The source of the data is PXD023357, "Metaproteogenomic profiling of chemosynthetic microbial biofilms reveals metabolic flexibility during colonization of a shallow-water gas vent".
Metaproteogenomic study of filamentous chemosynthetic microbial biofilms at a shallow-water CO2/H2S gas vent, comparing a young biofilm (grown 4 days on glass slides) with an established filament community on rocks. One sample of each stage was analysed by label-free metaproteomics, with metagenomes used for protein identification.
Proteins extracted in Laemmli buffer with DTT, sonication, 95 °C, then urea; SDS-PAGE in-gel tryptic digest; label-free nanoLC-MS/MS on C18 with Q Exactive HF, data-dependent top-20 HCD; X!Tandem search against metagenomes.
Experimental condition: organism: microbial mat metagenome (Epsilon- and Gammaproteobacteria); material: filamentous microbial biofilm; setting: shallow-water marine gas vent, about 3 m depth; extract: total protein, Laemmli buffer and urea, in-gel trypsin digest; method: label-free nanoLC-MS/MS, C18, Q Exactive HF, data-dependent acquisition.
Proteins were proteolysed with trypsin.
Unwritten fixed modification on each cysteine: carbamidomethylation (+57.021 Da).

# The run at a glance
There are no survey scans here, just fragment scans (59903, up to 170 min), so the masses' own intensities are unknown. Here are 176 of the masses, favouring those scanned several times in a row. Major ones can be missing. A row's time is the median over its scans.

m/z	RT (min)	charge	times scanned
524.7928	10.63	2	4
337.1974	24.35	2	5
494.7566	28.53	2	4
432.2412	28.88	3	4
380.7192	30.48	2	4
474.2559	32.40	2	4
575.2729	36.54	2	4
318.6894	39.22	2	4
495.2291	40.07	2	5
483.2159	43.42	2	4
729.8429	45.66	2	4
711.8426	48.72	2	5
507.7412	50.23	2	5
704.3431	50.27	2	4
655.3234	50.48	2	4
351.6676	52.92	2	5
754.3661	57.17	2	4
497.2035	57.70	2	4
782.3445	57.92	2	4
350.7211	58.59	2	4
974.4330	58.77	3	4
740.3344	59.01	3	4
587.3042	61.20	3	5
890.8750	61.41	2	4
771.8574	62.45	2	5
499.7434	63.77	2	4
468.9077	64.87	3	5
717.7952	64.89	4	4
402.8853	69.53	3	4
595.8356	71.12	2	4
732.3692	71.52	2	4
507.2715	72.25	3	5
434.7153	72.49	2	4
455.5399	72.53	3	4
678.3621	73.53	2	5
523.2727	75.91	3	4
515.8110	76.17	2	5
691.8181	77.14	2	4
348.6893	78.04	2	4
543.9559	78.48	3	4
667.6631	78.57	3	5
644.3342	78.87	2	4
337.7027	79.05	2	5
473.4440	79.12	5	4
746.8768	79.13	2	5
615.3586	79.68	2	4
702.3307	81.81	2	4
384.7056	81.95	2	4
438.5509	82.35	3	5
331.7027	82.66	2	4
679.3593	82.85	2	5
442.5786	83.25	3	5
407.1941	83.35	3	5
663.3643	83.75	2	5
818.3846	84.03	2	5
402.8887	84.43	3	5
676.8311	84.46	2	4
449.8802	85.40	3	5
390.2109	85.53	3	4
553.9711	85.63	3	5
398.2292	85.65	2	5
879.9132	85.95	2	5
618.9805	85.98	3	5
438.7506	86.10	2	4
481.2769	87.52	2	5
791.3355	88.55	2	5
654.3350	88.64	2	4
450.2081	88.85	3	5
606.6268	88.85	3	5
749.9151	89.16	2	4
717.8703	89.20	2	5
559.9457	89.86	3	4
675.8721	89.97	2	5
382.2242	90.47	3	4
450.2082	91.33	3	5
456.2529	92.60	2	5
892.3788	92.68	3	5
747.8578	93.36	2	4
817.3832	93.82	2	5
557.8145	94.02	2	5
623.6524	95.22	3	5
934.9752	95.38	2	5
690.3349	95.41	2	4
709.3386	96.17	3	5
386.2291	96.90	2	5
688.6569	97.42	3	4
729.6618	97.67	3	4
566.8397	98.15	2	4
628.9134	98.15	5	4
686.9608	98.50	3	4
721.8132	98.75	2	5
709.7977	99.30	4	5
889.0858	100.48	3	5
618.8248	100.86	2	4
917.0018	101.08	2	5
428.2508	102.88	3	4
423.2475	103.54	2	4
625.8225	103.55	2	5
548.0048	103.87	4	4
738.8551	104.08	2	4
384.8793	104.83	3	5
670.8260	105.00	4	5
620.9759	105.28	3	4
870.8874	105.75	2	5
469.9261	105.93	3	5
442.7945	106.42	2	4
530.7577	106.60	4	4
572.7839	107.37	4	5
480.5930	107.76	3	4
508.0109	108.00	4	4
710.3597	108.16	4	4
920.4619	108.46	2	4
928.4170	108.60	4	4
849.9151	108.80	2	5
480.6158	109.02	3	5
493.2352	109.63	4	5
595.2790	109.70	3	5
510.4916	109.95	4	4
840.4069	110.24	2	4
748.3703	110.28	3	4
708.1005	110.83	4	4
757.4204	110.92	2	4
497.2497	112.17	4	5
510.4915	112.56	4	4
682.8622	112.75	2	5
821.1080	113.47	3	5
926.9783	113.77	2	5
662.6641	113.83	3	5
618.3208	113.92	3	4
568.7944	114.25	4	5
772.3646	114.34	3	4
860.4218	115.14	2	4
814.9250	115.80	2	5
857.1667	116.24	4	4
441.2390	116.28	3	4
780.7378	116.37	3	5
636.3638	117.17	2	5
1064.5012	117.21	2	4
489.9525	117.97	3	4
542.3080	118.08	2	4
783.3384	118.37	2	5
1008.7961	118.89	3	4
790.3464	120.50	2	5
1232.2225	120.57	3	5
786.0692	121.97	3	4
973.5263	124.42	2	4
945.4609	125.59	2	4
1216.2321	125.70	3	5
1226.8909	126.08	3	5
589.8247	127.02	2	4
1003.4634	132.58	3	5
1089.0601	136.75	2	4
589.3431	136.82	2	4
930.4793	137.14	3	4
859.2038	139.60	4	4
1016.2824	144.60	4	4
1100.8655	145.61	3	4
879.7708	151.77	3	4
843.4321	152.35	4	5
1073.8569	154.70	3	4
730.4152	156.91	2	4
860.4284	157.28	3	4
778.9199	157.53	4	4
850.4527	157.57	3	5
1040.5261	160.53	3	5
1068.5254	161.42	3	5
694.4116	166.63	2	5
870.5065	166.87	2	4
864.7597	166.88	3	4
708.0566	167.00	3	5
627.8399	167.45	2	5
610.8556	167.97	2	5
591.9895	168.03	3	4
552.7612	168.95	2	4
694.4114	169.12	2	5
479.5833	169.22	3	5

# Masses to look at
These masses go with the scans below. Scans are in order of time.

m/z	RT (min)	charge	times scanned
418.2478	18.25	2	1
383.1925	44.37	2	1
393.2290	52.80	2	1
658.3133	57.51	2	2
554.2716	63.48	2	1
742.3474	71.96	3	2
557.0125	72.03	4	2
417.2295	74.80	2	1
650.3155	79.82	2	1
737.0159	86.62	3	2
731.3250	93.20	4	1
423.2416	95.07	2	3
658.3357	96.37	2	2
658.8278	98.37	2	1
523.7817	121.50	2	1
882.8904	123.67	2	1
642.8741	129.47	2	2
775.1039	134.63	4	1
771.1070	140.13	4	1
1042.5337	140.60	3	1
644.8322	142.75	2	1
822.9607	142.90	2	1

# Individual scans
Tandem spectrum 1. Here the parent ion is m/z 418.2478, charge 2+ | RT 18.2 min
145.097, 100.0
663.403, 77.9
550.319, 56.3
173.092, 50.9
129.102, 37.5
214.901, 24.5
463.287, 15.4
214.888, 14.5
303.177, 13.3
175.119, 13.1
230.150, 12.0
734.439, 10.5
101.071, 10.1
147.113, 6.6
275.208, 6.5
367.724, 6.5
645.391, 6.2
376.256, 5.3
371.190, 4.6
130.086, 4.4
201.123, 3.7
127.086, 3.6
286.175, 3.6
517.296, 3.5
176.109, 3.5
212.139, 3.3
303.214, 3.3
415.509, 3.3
Matched peaks:
| m/z | ion |
|---|---|
| 129.102 | y1-H2O |
| 130.086 | y1-NH3 |
| 145.097 | a2 |
| 147.113 | y1 |
| 173.092 | b2 |
| 201.123 | internal-LS |
| 212.139 | internal-TK-H2O |
| 230.150 | internal-TK |
| 275.208 | y2 |
| 286.175 | b3 |
| 367.724 | y7(2+) |
| 376.256 | y3 |
| 463.287 | y4 |
| 550.319 | y5 |
| 645.391 | y6-H2O |
| 663.403 | y6 |
| 734.439 | y7 |
Candidate sequences:
#1 TALSSTKK - 99%

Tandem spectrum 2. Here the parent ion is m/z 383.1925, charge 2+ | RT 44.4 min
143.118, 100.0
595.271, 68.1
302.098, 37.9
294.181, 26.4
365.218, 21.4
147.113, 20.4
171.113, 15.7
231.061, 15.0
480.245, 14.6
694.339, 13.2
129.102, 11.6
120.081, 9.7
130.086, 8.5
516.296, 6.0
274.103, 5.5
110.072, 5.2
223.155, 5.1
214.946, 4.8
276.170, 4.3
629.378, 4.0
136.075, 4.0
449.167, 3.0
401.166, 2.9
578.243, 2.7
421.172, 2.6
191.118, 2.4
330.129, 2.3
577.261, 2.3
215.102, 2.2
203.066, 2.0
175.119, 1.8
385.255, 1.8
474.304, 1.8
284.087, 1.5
Matched peaks:
| m/z | ion |
|---|---|
| 120.081 | immonium F |
| 129.102 | y1-H2O |
| 130.086 | y1-NH3 |
| 143.118 | a2 |
| 147.113 | y1 |
| 171.113 | b2 |
| 203.066 | internal-DD-CO |
| 215.102 | internal-VD |
| 231.061 | internal-DD |
| 276.170 | y2-H2O |
| 294.181 | y2 |
| 302.098 | internal-DDA |
| 330.129 | internal-VDD |
| 365.218 | y3 |
| 401.166 | b4 |
| 449.167 | internal-DDAF |
| 480.245 | y4 |
| 577.261 | y5-H2O |
| 578.243 | y5-NH3 |
| 595.271 | y5 |
| 694.339 | y6 |
Candidate sequences:
#1 AVDDAFK - 99%

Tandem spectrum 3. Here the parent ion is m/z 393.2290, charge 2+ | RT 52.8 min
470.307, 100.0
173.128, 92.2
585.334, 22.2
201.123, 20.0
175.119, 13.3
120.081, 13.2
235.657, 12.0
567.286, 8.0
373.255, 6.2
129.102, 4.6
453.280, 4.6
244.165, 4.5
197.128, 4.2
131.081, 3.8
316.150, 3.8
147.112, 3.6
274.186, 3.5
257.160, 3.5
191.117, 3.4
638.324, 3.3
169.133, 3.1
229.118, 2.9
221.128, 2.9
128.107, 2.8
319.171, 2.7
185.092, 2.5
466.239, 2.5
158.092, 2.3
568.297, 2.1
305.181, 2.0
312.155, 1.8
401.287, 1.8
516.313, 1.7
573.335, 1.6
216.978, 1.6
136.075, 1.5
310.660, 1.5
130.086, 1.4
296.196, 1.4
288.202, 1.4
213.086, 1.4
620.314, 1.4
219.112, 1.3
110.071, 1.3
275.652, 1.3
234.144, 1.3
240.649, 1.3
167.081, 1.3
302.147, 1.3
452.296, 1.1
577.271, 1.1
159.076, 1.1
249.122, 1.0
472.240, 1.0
Matched peaks:
| m/z | ion |
|---|---|
| 158.092 | y1-NH3 |
| 169.133 | internal-PV-CO |
| 173.128 | a2 |
| 175.119 | y1 |
| 185.092 | internal-DP-CO |
| 197.128 | internal-PV |
| 201.123 | b2 |
| 213.086 | internal-DP |
| 229.118 | internal-LD |
| 235.657 | y4(2+) |
| 257.160 | y2-NH3 |
| 274.186 | y2 |
| 296.196 | internal-PVV |
| 312.155 | internal-DPV |
| 316.150 | b3 |
| 373.255 | y3 |
| 452.296 | y4-H2O |
| 453.280 | y4-NH3 |
| 470.307 | y4 |
| 585.334 | y5 |
Candidate sequences:
#1 SLDPVVR - 85%

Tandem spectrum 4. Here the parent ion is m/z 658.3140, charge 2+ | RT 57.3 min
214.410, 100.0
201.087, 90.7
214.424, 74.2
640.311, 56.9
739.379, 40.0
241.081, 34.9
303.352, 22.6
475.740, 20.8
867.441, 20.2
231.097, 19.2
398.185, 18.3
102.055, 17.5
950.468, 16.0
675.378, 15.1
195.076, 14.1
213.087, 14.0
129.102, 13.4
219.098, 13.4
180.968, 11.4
Matched peaks:
| m/z | ion |
|---|---|
| 102.055 | immonium E |
| 201.087 | y2-H2O |
| 213.087 | internal-TE-H2O |
| 219.098 | y2 |
| 231.097 | internal-TE |
| 398.185 | b3 |
| 475.740 | b8-H2O(2+) |
| 640.311 | b5 |
| 675.378 | b6-CH4SO |
| 739.379 | b6 |
| 867.441 | b7 |
| 950.468 | b8-H2O |
Candidate sequences:
#1 IM[Oxidation]HLEVQTEEA - 99%

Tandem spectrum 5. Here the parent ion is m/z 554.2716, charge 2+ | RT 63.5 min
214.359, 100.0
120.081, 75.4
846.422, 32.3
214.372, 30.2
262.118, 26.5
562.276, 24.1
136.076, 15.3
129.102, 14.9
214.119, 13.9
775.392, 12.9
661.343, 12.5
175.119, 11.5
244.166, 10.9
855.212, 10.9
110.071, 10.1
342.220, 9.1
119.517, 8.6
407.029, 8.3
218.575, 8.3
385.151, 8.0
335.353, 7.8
Matched peaks:
| m/z | ion |
|---|---|
| 120.081 | immonium F |
| 175.119 | y1 |
| 214.119 | internal-NV |
| 262.118 | b2 |
| 562.276 | y4 |
| 661.343 | y5 |
| 775.392 | y6 |
| 846.422 | y7 |
Candidate sequences:
#1 FNANVNICR - 95%

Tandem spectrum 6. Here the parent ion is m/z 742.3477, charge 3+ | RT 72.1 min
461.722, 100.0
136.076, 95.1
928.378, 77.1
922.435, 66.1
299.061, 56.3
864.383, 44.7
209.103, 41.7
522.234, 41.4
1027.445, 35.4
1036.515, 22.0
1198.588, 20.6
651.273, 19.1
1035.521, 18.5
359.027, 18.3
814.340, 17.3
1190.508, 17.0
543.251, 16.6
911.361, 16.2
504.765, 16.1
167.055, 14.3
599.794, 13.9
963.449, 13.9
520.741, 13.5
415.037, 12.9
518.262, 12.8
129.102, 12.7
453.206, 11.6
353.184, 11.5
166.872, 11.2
Matched peaks:
| m/z | ion |
|---|---|
| 129.102 | y1-H2O |
| 136.076 | immonium Y |
| 209.103 | b2 |
| 453.206 | b9-NH3(2+) |
| 461.722 | b9(2+) |
| 518.262 | b10(2+) |
| 522.234 | y4 |
| 599.794 | b11(2+) |
| 651.273 | y5 |
| 814.340 | y6 |
| 864.383 | y7-CH4SO |
| 911.361 | y7-NH3 |
| 922.435 | b9 |
| 928.378 | y7 |
| 963.449 | y8-CH4SO |
| 1027.445 | y8 |
| 1035.521 | b10 |
| 1036.515 | b10 isotope |
| 1190.508 | y9 |
| 1198.588 | b11 |
Candidate sequences:
#1 AHKGDQIGDIYVNYENNM[Oxidation]K - 90%

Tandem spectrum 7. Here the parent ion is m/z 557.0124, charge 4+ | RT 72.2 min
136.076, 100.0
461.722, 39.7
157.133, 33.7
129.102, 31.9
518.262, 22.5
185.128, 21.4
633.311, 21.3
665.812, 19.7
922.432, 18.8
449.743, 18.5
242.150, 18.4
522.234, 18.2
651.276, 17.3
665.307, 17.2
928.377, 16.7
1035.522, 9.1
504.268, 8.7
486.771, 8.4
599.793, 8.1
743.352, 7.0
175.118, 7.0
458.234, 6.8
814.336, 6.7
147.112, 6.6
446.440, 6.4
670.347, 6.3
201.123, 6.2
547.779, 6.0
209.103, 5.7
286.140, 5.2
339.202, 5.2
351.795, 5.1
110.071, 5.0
The same neutral mass as scan 6, at another charge and at about the same time. Recurring here: that scan's b9(2+), b10, b10(2+), b11(2+), y4, y5, y6 and y7.
Matched peaks:
| m/z | ion |
|---|---|
| 110.071 | immonium H |
| 129.102 | y1-H2O |
| 136.076 | immonium Y |
| 147.112 | y1 |
| 209.103 | b2 |
| 242.150 | internal-QI |
| 286.140 | internal-IGD |
| 458.234 | y4-CH4SO |
| 461.722 | b9(2+) |
| 518.262 | b10(2+) |
| 522.234 | y4 |
| 599.793 | b11(2+) |
| 651.276 | y5 |
| 814.336 | y6 |
| 922.432 | b9 |
| 928.377 | y7 |
| 1035.522 | b10 |
Candidate sequences:
#1 AHKGDQIGDIYVNYENNM[Oxidation]K - 99%

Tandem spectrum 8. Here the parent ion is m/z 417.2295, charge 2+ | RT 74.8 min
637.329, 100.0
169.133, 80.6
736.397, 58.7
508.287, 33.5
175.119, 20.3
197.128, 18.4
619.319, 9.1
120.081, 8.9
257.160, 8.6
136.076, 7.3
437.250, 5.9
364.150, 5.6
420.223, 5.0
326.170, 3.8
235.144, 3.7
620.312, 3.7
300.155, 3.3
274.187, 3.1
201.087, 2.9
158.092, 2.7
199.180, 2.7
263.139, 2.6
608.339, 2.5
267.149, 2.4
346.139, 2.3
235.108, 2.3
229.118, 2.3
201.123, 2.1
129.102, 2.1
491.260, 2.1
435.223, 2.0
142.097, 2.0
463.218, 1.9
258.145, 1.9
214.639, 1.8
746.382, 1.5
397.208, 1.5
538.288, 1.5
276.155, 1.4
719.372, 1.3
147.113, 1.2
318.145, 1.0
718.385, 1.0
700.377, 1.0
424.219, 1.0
Matched peaks:
| m/z | ion |
|---|---|
| 136.076 | immonium Y |
| 158.092 | y1-NH3 |
| 169.133 | a2 |
| 175.119 | y1 |
| 197.128 | b2 |
| 201.087 | internal-EA |
| 201.123 | internal-VE-CO |
| 229.118 | internal-VE |
| 235.108 | internal-AY |
| 235.144 | internal-YV-CO |
| 257.160 | y2-NH3 |
| 263.139 | internal-YV |
| 274.187 | y2 |
| 300.155 | internal-VEA |
| 326.170 | b3 |
| 346.139 | internal-EAY-H2O |
| 364.150 | internal-EAY |
| 397.208 | b4 |
| 420.223 | y3-NH3 |
| 437.250 | y3 |
| 463.218 | internal-VEAY |
| 491.260 | y4-NH3 |
| 508.287 | y4 |
| 619.319 | y5-H2O |
| 637.329 | y5 |
| 718.385 | y6-H2O |
| 719.372 | y6-NH3 |
| 736.397 | y6 |
Candidate sequences:
#1 PVEAYVR - 99%

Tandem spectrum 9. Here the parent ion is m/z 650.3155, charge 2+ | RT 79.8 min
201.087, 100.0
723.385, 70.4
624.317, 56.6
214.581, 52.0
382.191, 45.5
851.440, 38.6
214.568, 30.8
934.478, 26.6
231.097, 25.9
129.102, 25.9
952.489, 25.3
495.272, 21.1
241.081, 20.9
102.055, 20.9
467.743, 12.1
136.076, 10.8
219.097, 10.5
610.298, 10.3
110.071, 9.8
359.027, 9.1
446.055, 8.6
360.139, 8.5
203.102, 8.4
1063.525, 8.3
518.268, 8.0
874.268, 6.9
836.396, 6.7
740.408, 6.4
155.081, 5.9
Compared with scan 4, this peptide measures about 16.00 Da lighter. The peaks in common include scan 4's y2. Shifted by that mass: that scan's b3 to 382.191, b5 to 624.317, b6 to 723.385, b7 to 851.440.
Matched peaks:
| m/z | ion |
|---|---|
| 102.055 | immonium E |
| 110.071 | immonium H |
| 201.087 | y2-H2O |
| 203.102 | internal-TE-CO |
| 219.097 | y2 |
| 231.097 | internal-TE |
| 360.139 | internal-TEE |
| 382.191 | b3 |
| 467.743 | b8-H2O(2+) |
| 495.272 | b4 |
| 624.317 | b5 |
| 723.385 | b6 |
| 851.440 | b7 |
| 934.478 | b8-H2O |
| 952.489 | b8 |
| 1063.525 | b9-H2O |
Candidate sequences:
#1 IMHLEVQTEEA - 99%

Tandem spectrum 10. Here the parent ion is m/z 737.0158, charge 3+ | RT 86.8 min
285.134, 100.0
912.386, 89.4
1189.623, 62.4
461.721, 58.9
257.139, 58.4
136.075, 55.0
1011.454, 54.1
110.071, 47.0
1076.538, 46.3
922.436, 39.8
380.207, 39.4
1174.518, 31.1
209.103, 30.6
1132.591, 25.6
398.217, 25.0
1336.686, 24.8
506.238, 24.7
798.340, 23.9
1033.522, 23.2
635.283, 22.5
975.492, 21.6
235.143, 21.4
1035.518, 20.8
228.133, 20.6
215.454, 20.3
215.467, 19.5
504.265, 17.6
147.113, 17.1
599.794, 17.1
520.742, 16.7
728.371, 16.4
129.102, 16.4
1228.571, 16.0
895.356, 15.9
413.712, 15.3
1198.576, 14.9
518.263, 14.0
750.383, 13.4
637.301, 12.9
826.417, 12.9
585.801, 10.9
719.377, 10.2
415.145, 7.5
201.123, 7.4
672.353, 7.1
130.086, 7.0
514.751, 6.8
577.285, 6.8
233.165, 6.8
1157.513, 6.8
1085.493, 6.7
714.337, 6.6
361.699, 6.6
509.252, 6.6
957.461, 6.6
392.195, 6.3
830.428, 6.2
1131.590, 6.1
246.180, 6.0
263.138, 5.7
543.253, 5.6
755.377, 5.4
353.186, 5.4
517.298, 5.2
Against scan 7, this peptide measures about 15.99 Da lighter. Shared peaks include scan 7's b2, b9, b9(2+), b10, b10(2+), b11(2+) and y1. Shifted by that mass: that scan's y4 to 506.238, y5 to 635.283, y6 to 798.340, y7 to 912.386.
Matched peaks:
| m/z | ion |
|---|---|
| 110.071 | immonium H |
| 129.102 | y1-H2O |
| 130.086 | y1-NH3 |
| 136.075 | immonium Y |
| 147.113 | y1 |
| 209.103 | b2 |
| 235.143 | internal-YV-CO |
| 263.138 | internal-YV |
| 392.195 | y3 |
| 461.721 | b9(2+) |
| 506.238 | y4 |
| 518.263 | b10(2+) |
| 599.794 | b11(2+) |
| 635.283 | y5 |
| 637.301 | b6 |
| 750.383 | b7 |
| 798.340 | y6 |
| 895.356 | y7-NH3 |
| 912.386 | y7 |
| 922.436 | b9 |
| 1011.454 | y8 |
| 1035.518 | b10 |
| 1174.518 | y9 |
| 1198.576 | b11 |
Candidate sequences:
#1 AHKGDQIGDIYVNYENNMK - 99%
Likely also present: HFITGAQAMAEAVK [z=2] - y2 246.180, b2 285.134, b3 398.217, y5 517.298, y7 719.377, b7 755.377, b8 826.417, b9 957.461, y10 975.492, y11 1076.538, y12 1189.623, b12 1228.571, y13 1336.686

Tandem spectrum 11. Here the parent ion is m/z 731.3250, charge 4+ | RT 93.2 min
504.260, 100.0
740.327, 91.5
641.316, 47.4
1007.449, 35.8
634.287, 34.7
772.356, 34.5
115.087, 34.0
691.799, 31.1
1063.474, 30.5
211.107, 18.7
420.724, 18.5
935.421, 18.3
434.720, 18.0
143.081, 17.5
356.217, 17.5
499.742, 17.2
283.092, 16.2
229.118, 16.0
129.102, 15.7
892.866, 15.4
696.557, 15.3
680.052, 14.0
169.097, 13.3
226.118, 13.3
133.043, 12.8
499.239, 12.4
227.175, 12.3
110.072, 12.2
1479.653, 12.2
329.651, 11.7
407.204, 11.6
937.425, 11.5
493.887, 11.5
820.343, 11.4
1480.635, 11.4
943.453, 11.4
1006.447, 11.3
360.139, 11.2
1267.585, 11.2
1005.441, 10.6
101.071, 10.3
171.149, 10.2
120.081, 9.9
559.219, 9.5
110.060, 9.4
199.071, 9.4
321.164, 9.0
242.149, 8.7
Matched peaks:
| m/z | ion |
|---|---|
| 101.071 | immonium Q |
| 110.072 | immonium H |
| 115.087 | a2 |
| 120.081 | immonium F |
| 133.043 | immonium C(cam) |
| 143.081 | b2 |
| 169.097 | internal-AP |
| 226.118 | internal-PQ |
| 321.164 | y5(2+) |
| 407.204 | y3 |
| 493.887 | y12(3+) |
| 504.260 | y4 |
| 634.287 | y10(2+) |
| 641.316 | y5 |
| 691.799 | y11(2+) |
| 740.327 | y12(2+) |
| 772.356 | y6 |
| 820.343 | y13(2+) |
| 935.421 | y7 |
| 1063.474 | y8 |
| 1267.585 | y10 |
| 1479.653 | y12 |
Candidate sequences:
#1 AAPQM[Oxidation]REPIESGCPDGFQYMHPTMR - 90%

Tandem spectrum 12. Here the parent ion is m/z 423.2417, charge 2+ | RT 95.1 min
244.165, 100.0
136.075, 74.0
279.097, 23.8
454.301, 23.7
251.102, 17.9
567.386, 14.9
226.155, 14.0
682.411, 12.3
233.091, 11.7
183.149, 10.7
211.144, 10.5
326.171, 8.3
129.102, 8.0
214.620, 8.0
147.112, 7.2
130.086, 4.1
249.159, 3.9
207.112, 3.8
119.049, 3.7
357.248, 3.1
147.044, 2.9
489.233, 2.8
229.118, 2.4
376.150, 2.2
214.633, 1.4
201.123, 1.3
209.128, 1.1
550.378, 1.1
Matched peaks:
| m/z | ion |
|---|---|
| 129.102 | y1-H2O |
| 130.086 | y1-NH3 |
| 136.075 | immonium Y |
| 147.112 | y1 |
| 183.149 | internal-IP-CO |
| 201.123 | internal-DI-CO |
| 211.144 | internal-IP |
| 226.155 | y2-H2O |
| 229.118 | internal-DI |
| 244.165 | y2 |
| 251.102 | a2 |
| 279.097 | b2 |
| 326.171 | internal-DIP |
| 357.248 | y3 |
| 454.301 | y4 |
| 489.233 | b4 |
| 567.386 | y5 |
| 682.411 | y6 |
Candidate sequences:
#1 YDIPIPK - 55%
#2 YDLPIPK - 45%
The I/L forms fit the peaks equally well.

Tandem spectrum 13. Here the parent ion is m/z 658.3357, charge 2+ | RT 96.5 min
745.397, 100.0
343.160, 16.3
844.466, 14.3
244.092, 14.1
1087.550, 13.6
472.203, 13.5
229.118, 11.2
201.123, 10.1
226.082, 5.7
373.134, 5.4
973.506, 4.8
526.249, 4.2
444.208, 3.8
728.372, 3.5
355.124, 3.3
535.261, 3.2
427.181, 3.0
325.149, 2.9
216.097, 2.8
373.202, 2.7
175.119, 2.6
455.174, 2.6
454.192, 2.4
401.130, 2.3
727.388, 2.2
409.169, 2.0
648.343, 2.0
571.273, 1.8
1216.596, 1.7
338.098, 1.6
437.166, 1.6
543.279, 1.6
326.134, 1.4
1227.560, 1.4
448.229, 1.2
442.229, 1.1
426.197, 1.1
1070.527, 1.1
Matched peaks:
| m/z | ion |
|---|---|
| 175.119 | y1 |
| 201.123 | a2 |
| 216.097 | internal-EN-CO |
| 226.082 | internal-EN-H2O |
| 229.118 | b2 |
| 244.092 | internal-EN |
| 325.149 | b3-H2O |
| 326.134 | b3-NH3 |
| 343.160 | b3 |
| 355.124 | internal-ENE-H2O |
| 373.134 | internal-ENE |
| 373.202 | y6(2+) |
| 444.208 | a4 |
| 448.229 | y3 |
| 454.192 | b4-H2O |
| 455.174 | b4-NH3 |
| 472.203 | b4 |
| 535.261 | y4 |
| 543.279 | a5 |
| 571.273 | b5 |
| 648.343 | y5 |
| 727.388 | y6-H2O |
| 728.372 | y6-NH3 |
| 745.397 | y6 |
| 844.466 | y7 |
| 973.506 | y8 |
| 1070.527 | y9-NH3 |
| 1087.550 | y9 |
| 1216.596 | y10 |
Candidate sequences:
#1 VENEVPLSSWR - 99%

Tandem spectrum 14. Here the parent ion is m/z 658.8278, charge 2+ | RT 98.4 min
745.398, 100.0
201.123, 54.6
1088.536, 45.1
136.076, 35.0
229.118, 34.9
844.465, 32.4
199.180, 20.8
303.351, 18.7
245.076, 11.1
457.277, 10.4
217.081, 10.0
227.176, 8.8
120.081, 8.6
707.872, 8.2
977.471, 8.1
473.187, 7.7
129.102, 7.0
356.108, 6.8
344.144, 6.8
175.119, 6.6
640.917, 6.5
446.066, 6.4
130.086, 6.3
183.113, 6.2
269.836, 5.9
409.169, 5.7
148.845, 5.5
Relative to scan 13, the neutral mass is about 0.98 Da heavier. Shared peaks include scan 13's b2, y1, y6 and y7. Moved by the same mass: scan 13's b3 to 344.144, b4 to 473.187, y9 to 1088.536.
Matched peaks:
| m/z | ion |
|---|---|
| 175.119 | y1 |
| 201.123 | a2 |
| 217.081 | internal-EN[Deamidated]-CO |
| 229.118 | b2 |
| 245.076 | internal-EN[Deamidated] |
| 344.144 | b3 |
| 473.187 | b4 |
| 745.398 | y6 |
| 844.465 | y7 |
| 1088.536 | y9 |
Candidate sequences:
#1 VEN[Deamidated]EVPLSSWR - 99%

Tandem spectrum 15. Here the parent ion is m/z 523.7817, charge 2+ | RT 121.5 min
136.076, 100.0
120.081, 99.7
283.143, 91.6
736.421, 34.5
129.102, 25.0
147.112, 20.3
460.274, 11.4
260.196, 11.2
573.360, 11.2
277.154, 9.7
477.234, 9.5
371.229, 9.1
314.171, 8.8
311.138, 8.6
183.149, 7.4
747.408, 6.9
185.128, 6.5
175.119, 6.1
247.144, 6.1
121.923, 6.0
Matched peaks:
| m/z | ion |
|---|---|
| 120.081 | immonium F |
| 129.102 | y1-H2O |
| 136.076 | immonium Y |
| 147.112 | y1 |
| 185.128 | internal-LA |
| 260.196 | y2 |
| 277.154 | internal-YL |
| 283.143 | a2 |
| 311.138 | b2 |
| 314.171 | internal-LAE |
| 371.229 | y3-H2O |
| 460.274 | y4 |
| 477.234 | internal-YLAE |
| 573.360 | y5 |
| 736.421 | y6 |
Candidate sequences:
#1 FYYLAELK - 90%

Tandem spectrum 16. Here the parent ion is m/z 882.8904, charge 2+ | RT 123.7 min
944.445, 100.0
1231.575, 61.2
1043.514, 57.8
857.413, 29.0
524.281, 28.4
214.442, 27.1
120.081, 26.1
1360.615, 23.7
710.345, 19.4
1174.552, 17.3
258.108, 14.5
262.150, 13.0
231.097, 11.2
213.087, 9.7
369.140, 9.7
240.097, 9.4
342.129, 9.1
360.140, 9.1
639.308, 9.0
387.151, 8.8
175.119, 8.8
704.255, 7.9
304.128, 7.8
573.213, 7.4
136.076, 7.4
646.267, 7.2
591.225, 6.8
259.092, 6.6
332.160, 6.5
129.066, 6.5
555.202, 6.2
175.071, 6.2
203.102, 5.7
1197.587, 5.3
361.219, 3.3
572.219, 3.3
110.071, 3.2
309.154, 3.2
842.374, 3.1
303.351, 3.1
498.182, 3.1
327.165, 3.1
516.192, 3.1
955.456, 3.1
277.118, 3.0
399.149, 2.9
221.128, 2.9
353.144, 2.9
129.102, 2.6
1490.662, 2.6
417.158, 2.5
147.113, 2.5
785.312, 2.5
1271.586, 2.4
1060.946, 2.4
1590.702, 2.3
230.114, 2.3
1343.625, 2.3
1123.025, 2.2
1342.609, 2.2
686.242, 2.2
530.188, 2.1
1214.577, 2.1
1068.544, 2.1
Matched peaks:
| m/z | ion |
|---|---|
| 120.081 | immonium F |
| 136.076 | immonium Y |
| 175.071 | b2 |
| 175.119 | y1 |
| 203.102 | internal-TE-CO |
| 213.087 | internal-TE-H2O |
| 231.097 | internal-TE |
| 258.108 | b3-H2O |
| 259.092 | internal-EE |
| 262.150 | y2 |
| 342.129 | internal-TEE-H2O |
| 360.140 | internal-TEE |
| 361.219 | y3 |
| 387.151 | b4-H2O |
| 417.158 | internal-TEEG |
| 516.192 | b5-H2O |
| 524.281 | y4 |
| 573.213 | b6-H2O |
| 591.225 | b6 |
| 639.308 | y5 |
| 704.255 | b7-H2O |
| 710.345 | y6 |
| 857.413 | y7 |
| 944.445 | y8 |
| 1043.514 | y9 |
| 1174.552 | y10 |
| 1231.575 | y11 |
| 1342.609 | y12-H2O |
| 1360.615 | y12 |
| 1590.702 | y14 |
Candidate sequences:
#1 SSTEEGMVSFADYVSR - 99%

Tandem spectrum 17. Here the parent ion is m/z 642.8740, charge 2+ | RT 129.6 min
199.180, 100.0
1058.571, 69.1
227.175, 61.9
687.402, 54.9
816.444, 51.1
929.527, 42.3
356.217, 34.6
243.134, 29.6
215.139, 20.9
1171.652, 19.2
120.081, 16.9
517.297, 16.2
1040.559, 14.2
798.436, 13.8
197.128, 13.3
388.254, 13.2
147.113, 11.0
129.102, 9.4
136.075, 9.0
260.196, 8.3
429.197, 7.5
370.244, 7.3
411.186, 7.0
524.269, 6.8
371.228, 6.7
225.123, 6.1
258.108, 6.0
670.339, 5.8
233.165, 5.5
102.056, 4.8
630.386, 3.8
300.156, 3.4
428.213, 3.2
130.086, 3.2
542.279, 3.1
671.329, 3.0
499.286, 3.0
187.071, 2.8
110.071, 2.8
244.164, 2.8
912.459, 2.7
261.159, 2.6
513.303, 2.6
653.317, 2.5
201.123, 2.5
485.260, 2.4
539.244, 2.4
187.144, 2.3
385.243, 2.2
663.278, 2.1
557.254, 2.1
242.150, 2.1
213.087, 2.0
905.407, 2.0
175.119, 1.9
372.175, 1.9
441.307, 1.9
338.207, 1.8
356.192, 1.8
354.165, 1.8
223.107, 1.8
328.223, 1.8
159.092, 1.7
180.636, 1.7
Matched peaks:
| m/z | ion |
|---|---|
| 102.056 | immonium E |
| 129.102 | y1-H2O |
| 130.086 | y1-NH3 |
| 147.113 | y1 |
| 187.071 | internal-EG |
| 199.180 | a2 |
| 215.139 | internal-LE-CO |
| 225.123 | internal-LE-H2O |
| 227.175 | b2 |
| 242.150 | internal-QL |
| 243.134 | internal-LE |
| 258.108 | internal-EQ |
| 260.196 | y2 |
| 300.156 | internal-IEG |
| 328.223 | a3 |
| 338.207 | b3-H2O |
| 354.165 | internal-EIE-H2O |
| 356.217 | b3 |
| 370.244 | y3-H2O |
| 371.228 | y3-NH3 |
| 372.175 | internal-EIE |
| 388.254 | y3 |
| 428.213 | internal-GLEQ |
| 429.197 | internal-EIEG |
| 485.260 | internal-LEIE |
| 499.286 | y4-H2O |
| 517.297 | y4 |
| 630.386 | y5 |
| 687.402 | y6 |
| 798.436 | y7-H2O |
| 816.444 | y7 |
| 929.527 | y8 |
| 1040.559 | y9-H2O |
| 1058.571 | y9 |
| 1171.652 | y10 |
Candidate sequences:
#1 ILEIEGLEQLK - 99%

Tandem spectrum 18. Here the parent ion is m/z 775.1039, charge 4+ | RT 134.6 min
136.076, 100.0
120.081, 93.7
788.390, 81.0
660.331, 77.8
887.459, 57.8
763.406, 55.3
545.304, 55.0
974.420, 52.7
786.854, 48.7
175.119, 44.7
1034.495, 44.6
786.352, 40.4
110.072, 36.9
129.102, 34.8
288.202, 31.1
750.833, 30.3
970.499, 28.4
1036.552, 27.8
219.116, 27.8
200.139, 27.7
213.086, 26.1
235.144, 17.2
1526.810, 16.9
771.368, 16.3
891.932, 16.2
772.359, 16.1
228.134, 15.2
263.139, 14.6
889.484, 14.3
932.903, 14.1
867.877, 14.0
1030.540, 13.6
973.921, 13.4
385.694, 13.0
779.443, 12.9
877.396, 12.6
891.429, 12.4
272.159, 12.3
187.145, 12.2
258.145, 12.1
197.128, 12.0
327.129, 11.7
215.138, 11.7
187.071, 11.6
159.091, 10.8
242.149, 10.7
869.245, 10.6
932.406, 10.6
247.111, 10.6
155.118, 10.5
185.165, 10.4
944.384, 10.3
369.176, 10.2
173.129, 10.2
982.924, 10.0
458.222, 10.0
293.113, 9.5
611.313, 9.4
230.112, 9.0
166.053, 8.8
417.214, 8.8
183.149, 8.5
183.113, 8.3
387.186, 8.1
Matched peaks:
| m/z | ion |
|---|---|
| 110.072 | immonium H |
| 120.081 | immonium F |
| 136.076 | immonium Y |
| 159.091 | immonium W |
| 175.119 | y1 |
| 200.139 | internal-VQ-CO |
| 213.086 | internal-PD |
| 219.116 | internal-VM[Oxidation]-CO |
| 228.134 | internal-VQ |
| 247.111 | internal-VM[Oxidation] |
| 288.202 | y2 |
| 293.113 | internal-YE |
| 385.694 | y7-H2O(2+) |
| 545.304 | y5 |
| 660.331 | y6 |
| 750.833 | b11(2+) |
| 771.368 | y7-NH3 |
| 786.352 | b12(2+) |
| 786.854 | b12(2+) isotope |
| 788.390 | y7 |
| 867.877 | b13(2+) |
| 877.396 | b6 |
| 887.459 | y8 |
| 932.406 | b14(2+) |
| 932.903 | b14(2+) isotope |
| 970.499 | y9-CH4SO |
| 973.921 | b15-H2O(2+) |
| 974.420 | b15-NH3(2+) |
| 982.924 | b15(2+) |
| 1034.495 | y9 |
Candidate sequences:
#1 HWDKYFPDFTYAYETVM[Oxidation]VQN[Deamidated]GAELR - 99%

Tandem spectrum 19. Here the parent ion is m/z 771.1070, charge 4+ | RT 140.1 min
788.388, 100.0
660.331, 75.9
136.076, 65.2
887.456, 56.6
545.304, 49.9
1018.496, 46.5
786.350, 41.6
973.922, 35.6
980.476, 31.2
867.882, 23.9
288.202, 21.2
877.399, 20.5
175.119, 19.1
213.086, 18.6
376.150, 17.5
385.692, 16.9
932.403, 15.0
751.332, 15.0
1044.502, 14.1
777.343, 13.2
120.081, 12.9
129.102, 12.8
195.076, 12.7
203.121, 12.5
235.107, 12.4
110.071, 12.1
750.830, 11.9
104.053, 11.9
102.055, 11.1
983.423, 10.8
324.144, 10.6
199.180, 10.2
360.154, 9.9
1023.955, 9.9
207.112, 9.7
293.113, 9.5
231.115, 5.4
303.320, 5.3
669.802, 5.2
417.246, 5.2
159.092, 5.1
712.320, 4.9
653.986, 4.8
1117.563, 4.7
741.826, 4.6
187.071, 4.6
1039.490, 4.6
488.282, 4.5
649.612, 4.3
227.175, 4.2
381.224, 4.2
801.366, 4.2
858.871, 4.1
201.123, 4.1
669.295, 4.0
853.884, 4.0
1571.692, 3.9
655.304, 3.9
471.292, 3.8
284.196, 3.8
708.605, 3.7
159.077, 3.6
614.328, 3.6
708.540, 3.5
Compared with scan 18, the neutral mass is about 15.99 Da lighter. The peaks in common include scan 18's b13(2+), b14(2+), y1, y2, y5, y6, y7 and y8. Moved by the same mass: scan 18's y9 to 1018.496.
Matched peaks:
| m/z | ion |
|---|---|
| 102.055 | immonium E |
| 104.053 | immonium M |
| 110.071 | immonium H |
| 120.081 | immonium F |
| 136.076 | immonium Y |
| 159.092 | immonium W |
| 175.119 | y1 |
| 201.123 | internal-TV |
| 203.121 | internal-VM-CO |
| 207.112 | internal-YA-CO |
| 213.086 | internal-PD |
| 231.115 | internal-VM |
| 235.107 | internal-YA |
| 288.202 | y2 |
| 293.113 | internal-YE |
| 324.144 | b2 |
| 360.154 | internal-FPD |
| 385.692 | y7-H2O(2+) |
| 417.246 | y3 |
| 488.282 | y4 |
| 545.304 | y5 |
| 660.331 | y6 |
| 669.295 | b10(2+) |
| 669.802 | b10(2+) isotope |
| 712.320 | b5-H2O |
| 741.826 | b11-H2O(2+) |
| 750.830 | b11(2+) |
| 751.332 | b11(2+) isotope |
| 777.343 | b12-H2O(2+) |
| 786.350 | b12(2+) |
| 788.388 | y7 |
| 858.871 | b13-H2O(2+) |
| 867.882 | b13(2+) |
| 877.399 | b6 |
| 887.456 | y8 |
| 932.403 | b14(2+) |
| 973.922 | b15-H2O(2+) |
| 1018.496 | y9 |
| 1023.955 | b16-NH3(2+) |
| 1117.563 | y10 |
| 1571.692 | b12 |
Candidate sequences:
#1 HWDKYFPDFTYAYETVMVQN[Deamidated]GAELR - 99%

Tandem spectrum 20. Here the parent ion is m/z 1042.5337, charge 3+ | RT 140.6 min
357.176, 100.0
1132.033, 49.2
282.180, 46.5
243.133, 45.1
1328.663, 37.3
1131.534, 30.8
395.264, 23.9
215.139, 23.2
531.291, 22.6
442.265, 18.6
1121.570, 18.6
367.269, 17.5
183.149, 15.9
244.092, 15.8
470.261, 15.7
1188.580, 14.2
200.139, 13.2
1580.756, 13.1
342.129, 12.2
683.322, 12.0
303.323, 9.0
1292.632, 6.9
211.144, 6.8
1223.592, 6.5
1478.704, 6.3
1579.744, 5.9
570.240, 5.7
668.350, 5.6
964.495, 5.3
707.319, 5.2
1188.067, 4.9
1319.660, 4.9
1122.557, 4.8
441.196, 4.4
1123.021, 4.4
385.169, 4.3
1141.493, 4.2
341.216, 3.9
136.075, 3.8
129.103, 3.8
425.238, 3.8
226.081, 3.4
Matched peaks:
| m/z | ion |
|---|---|
| 129.103 | y1-H2O |
| 183.149 | internal-LP-CO |
| 211.144 | internal-LP |
| 215.139 | a2 |
| 226.081 | internal-EN-H2O |
| 243.133 | b2 |
| 244.092 | internal-EN |
| 282.180 | internal-PIA |
| 342.129 | internal-PED |
| 357.176 | b3 |
| 395.264 | internal-LPIA |
| 441.196 | internal-PEDV |
| 442.265 | a4 |
| 470.261 | b4 |
| 531.291 | y4 |
| 570.240 | internal-PEDVE |
| 668.350 | y5 |
| 683.322 | internal-PEDVEI |
| 1121.570 | y9 |
| 1123.021 | y20-NH3(2+) |
| 1131.534 | y20(2+) |
| 1132.033 | y20(2+) isotope |
| 1188.067 | y21(2+) |
| 1223.592 | y22(2+) |
| 1292.632 | y11 |
| 1319.660 | y24-H2O(2+) |
| 1328.663 | y24(2+) |
| 1478.704 | y13 |
| 1579.744 | y14 |
Candidate sequences:
#1 VE[Methyl]NLPIALPEDVEITGEGNPLENHPTWK - 40%

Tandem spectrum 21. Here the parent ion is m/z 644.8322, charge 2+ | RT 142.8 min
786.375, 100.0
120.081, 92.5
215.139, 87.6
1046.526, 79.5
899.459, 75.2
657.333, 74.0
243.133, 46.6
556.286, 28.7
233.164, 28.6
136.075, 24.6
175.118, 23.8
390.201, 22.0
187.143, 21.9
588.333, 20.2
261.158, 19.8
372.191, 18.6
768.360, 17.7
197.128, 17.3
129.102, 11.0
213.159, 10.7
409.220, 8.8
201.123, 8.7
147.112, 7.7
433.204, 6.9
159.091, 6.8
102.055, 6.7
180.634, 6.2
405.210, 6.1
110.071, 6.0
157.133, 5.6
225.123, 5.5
Matched peaks:
| m/z | ion |
|---|---|
| 102.055 | a1 |
| 120.081 | immonium F |
| 175.118 | y1 |
| 215.139 | a2 |
| 225.123 | b2-H2O |
| 233.164 | internal-LF-CO |
| 243.133 | b2 |
| 261.158 | internal-LF |
| 372.191 | b3-H2O |
| 390.201 | b3 |
| 409.220 | y3 |
| 556.286 | y4 |
| 657.333 | y5 |
| 768.360 | y6-H2O |
| 786.375 | y6 |
| 899.459 | y7 |
| 1046.526 | y8 |
Candidate sequences:
#1 ELFLETFSFR - 99%

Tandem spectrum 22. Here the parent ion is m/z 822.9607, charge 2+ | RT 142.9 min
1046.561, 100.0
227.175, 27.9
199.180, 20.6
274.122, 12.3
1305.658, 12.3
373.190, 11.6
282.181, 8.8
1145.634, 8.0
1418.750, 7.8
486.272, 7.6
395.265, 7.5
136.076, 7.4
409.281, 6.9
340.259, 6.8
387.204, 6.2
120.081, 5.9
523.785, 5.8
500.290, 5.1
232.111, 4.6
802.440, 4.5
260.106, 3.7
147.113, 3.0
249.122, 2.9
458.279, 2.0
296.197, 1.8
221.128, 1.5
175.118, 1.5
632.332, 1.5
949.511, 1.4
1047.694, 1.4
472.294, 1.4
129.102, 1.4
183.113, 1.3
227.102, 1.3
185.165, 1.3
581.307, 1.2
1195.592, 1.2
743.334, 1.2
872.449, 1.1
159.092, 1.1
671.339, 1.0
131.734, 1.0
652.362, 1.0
Matched peaks:
| m/z | ion |
|---|---|
| 120.081 | immonium F |
| 175.118 | y1 |
| 199.180 | a2 |
| 227.175 | b2 |
| 232.111 | internal-CV-CO |
| 260.106 | internal-CV |
| 274.122 | internal-IC |
| 340.259 | b3 |
| 373.190 | internal-ICV |
| 387.204 | internal-IIC |
| 472.294 | a4 |
| 486.272 | internal-IICV |
| 500.290 | b4 |
| 523.785 | y9(2+) |
| 632.332 | y5 |
| 802.440 | y7 |
| 949.511 | y8 |
| 1046.561 | y9 |
| 1145.634 | y10 |
| 1305.658 | y11 |
| 1418.750 | y12 |
Candidate sequences:
#1 IIICVPFGLTQVER - 99%

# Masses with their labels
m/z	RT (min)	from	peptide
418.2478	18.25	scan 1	TALSSTKK
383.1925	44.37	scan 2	AVDDAFK
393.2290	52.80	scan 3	SLDPVVR
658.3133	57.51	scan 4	IM[Oxidation]HLEVQTEEA
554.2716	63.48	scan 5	FNANVNICR
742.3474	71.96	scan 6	AHKGDQIGDIYVNYENNM[Oxidation]K
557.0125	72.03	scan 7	AHKGDQIGDIYVNYENNM[Oxidation]K
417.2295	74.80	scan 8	PVEAYVR
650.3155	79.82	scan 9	IMHLEVQTEEA
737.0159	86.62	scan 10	AHKGDQIGDIYVNYENNMK
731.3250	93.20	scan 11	AAPQM[Oxidation]REPIESGCPDGFQYMHPTMR
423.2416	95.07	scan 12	YDIPIPK (I or L uncertain)
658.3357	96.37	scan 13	VENEVPLSSWR
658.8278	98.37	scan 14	VEN[Deamidated]EVPLSSWR
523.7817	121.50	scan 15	FYYLAELK
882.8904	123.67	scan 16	SSTEEGMVSFADYVSR
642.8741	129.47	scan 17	ILEIEGLEQLK
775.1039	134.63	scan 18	HWDKYFPDFTYAYETVM[Oxidation]VQN[Deamidated]GAELR
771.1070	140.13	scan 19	HWDKYFPDFTYAYETVMVQN[Deamidated]GAELR
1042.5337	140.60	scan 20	VE[Methyl]NLPIALPEDVEITGEGNPLENHPTWK (only a guess)
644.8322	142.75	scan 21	ELFLETFSFR
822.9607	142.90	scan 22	IIICVPFGLTQVER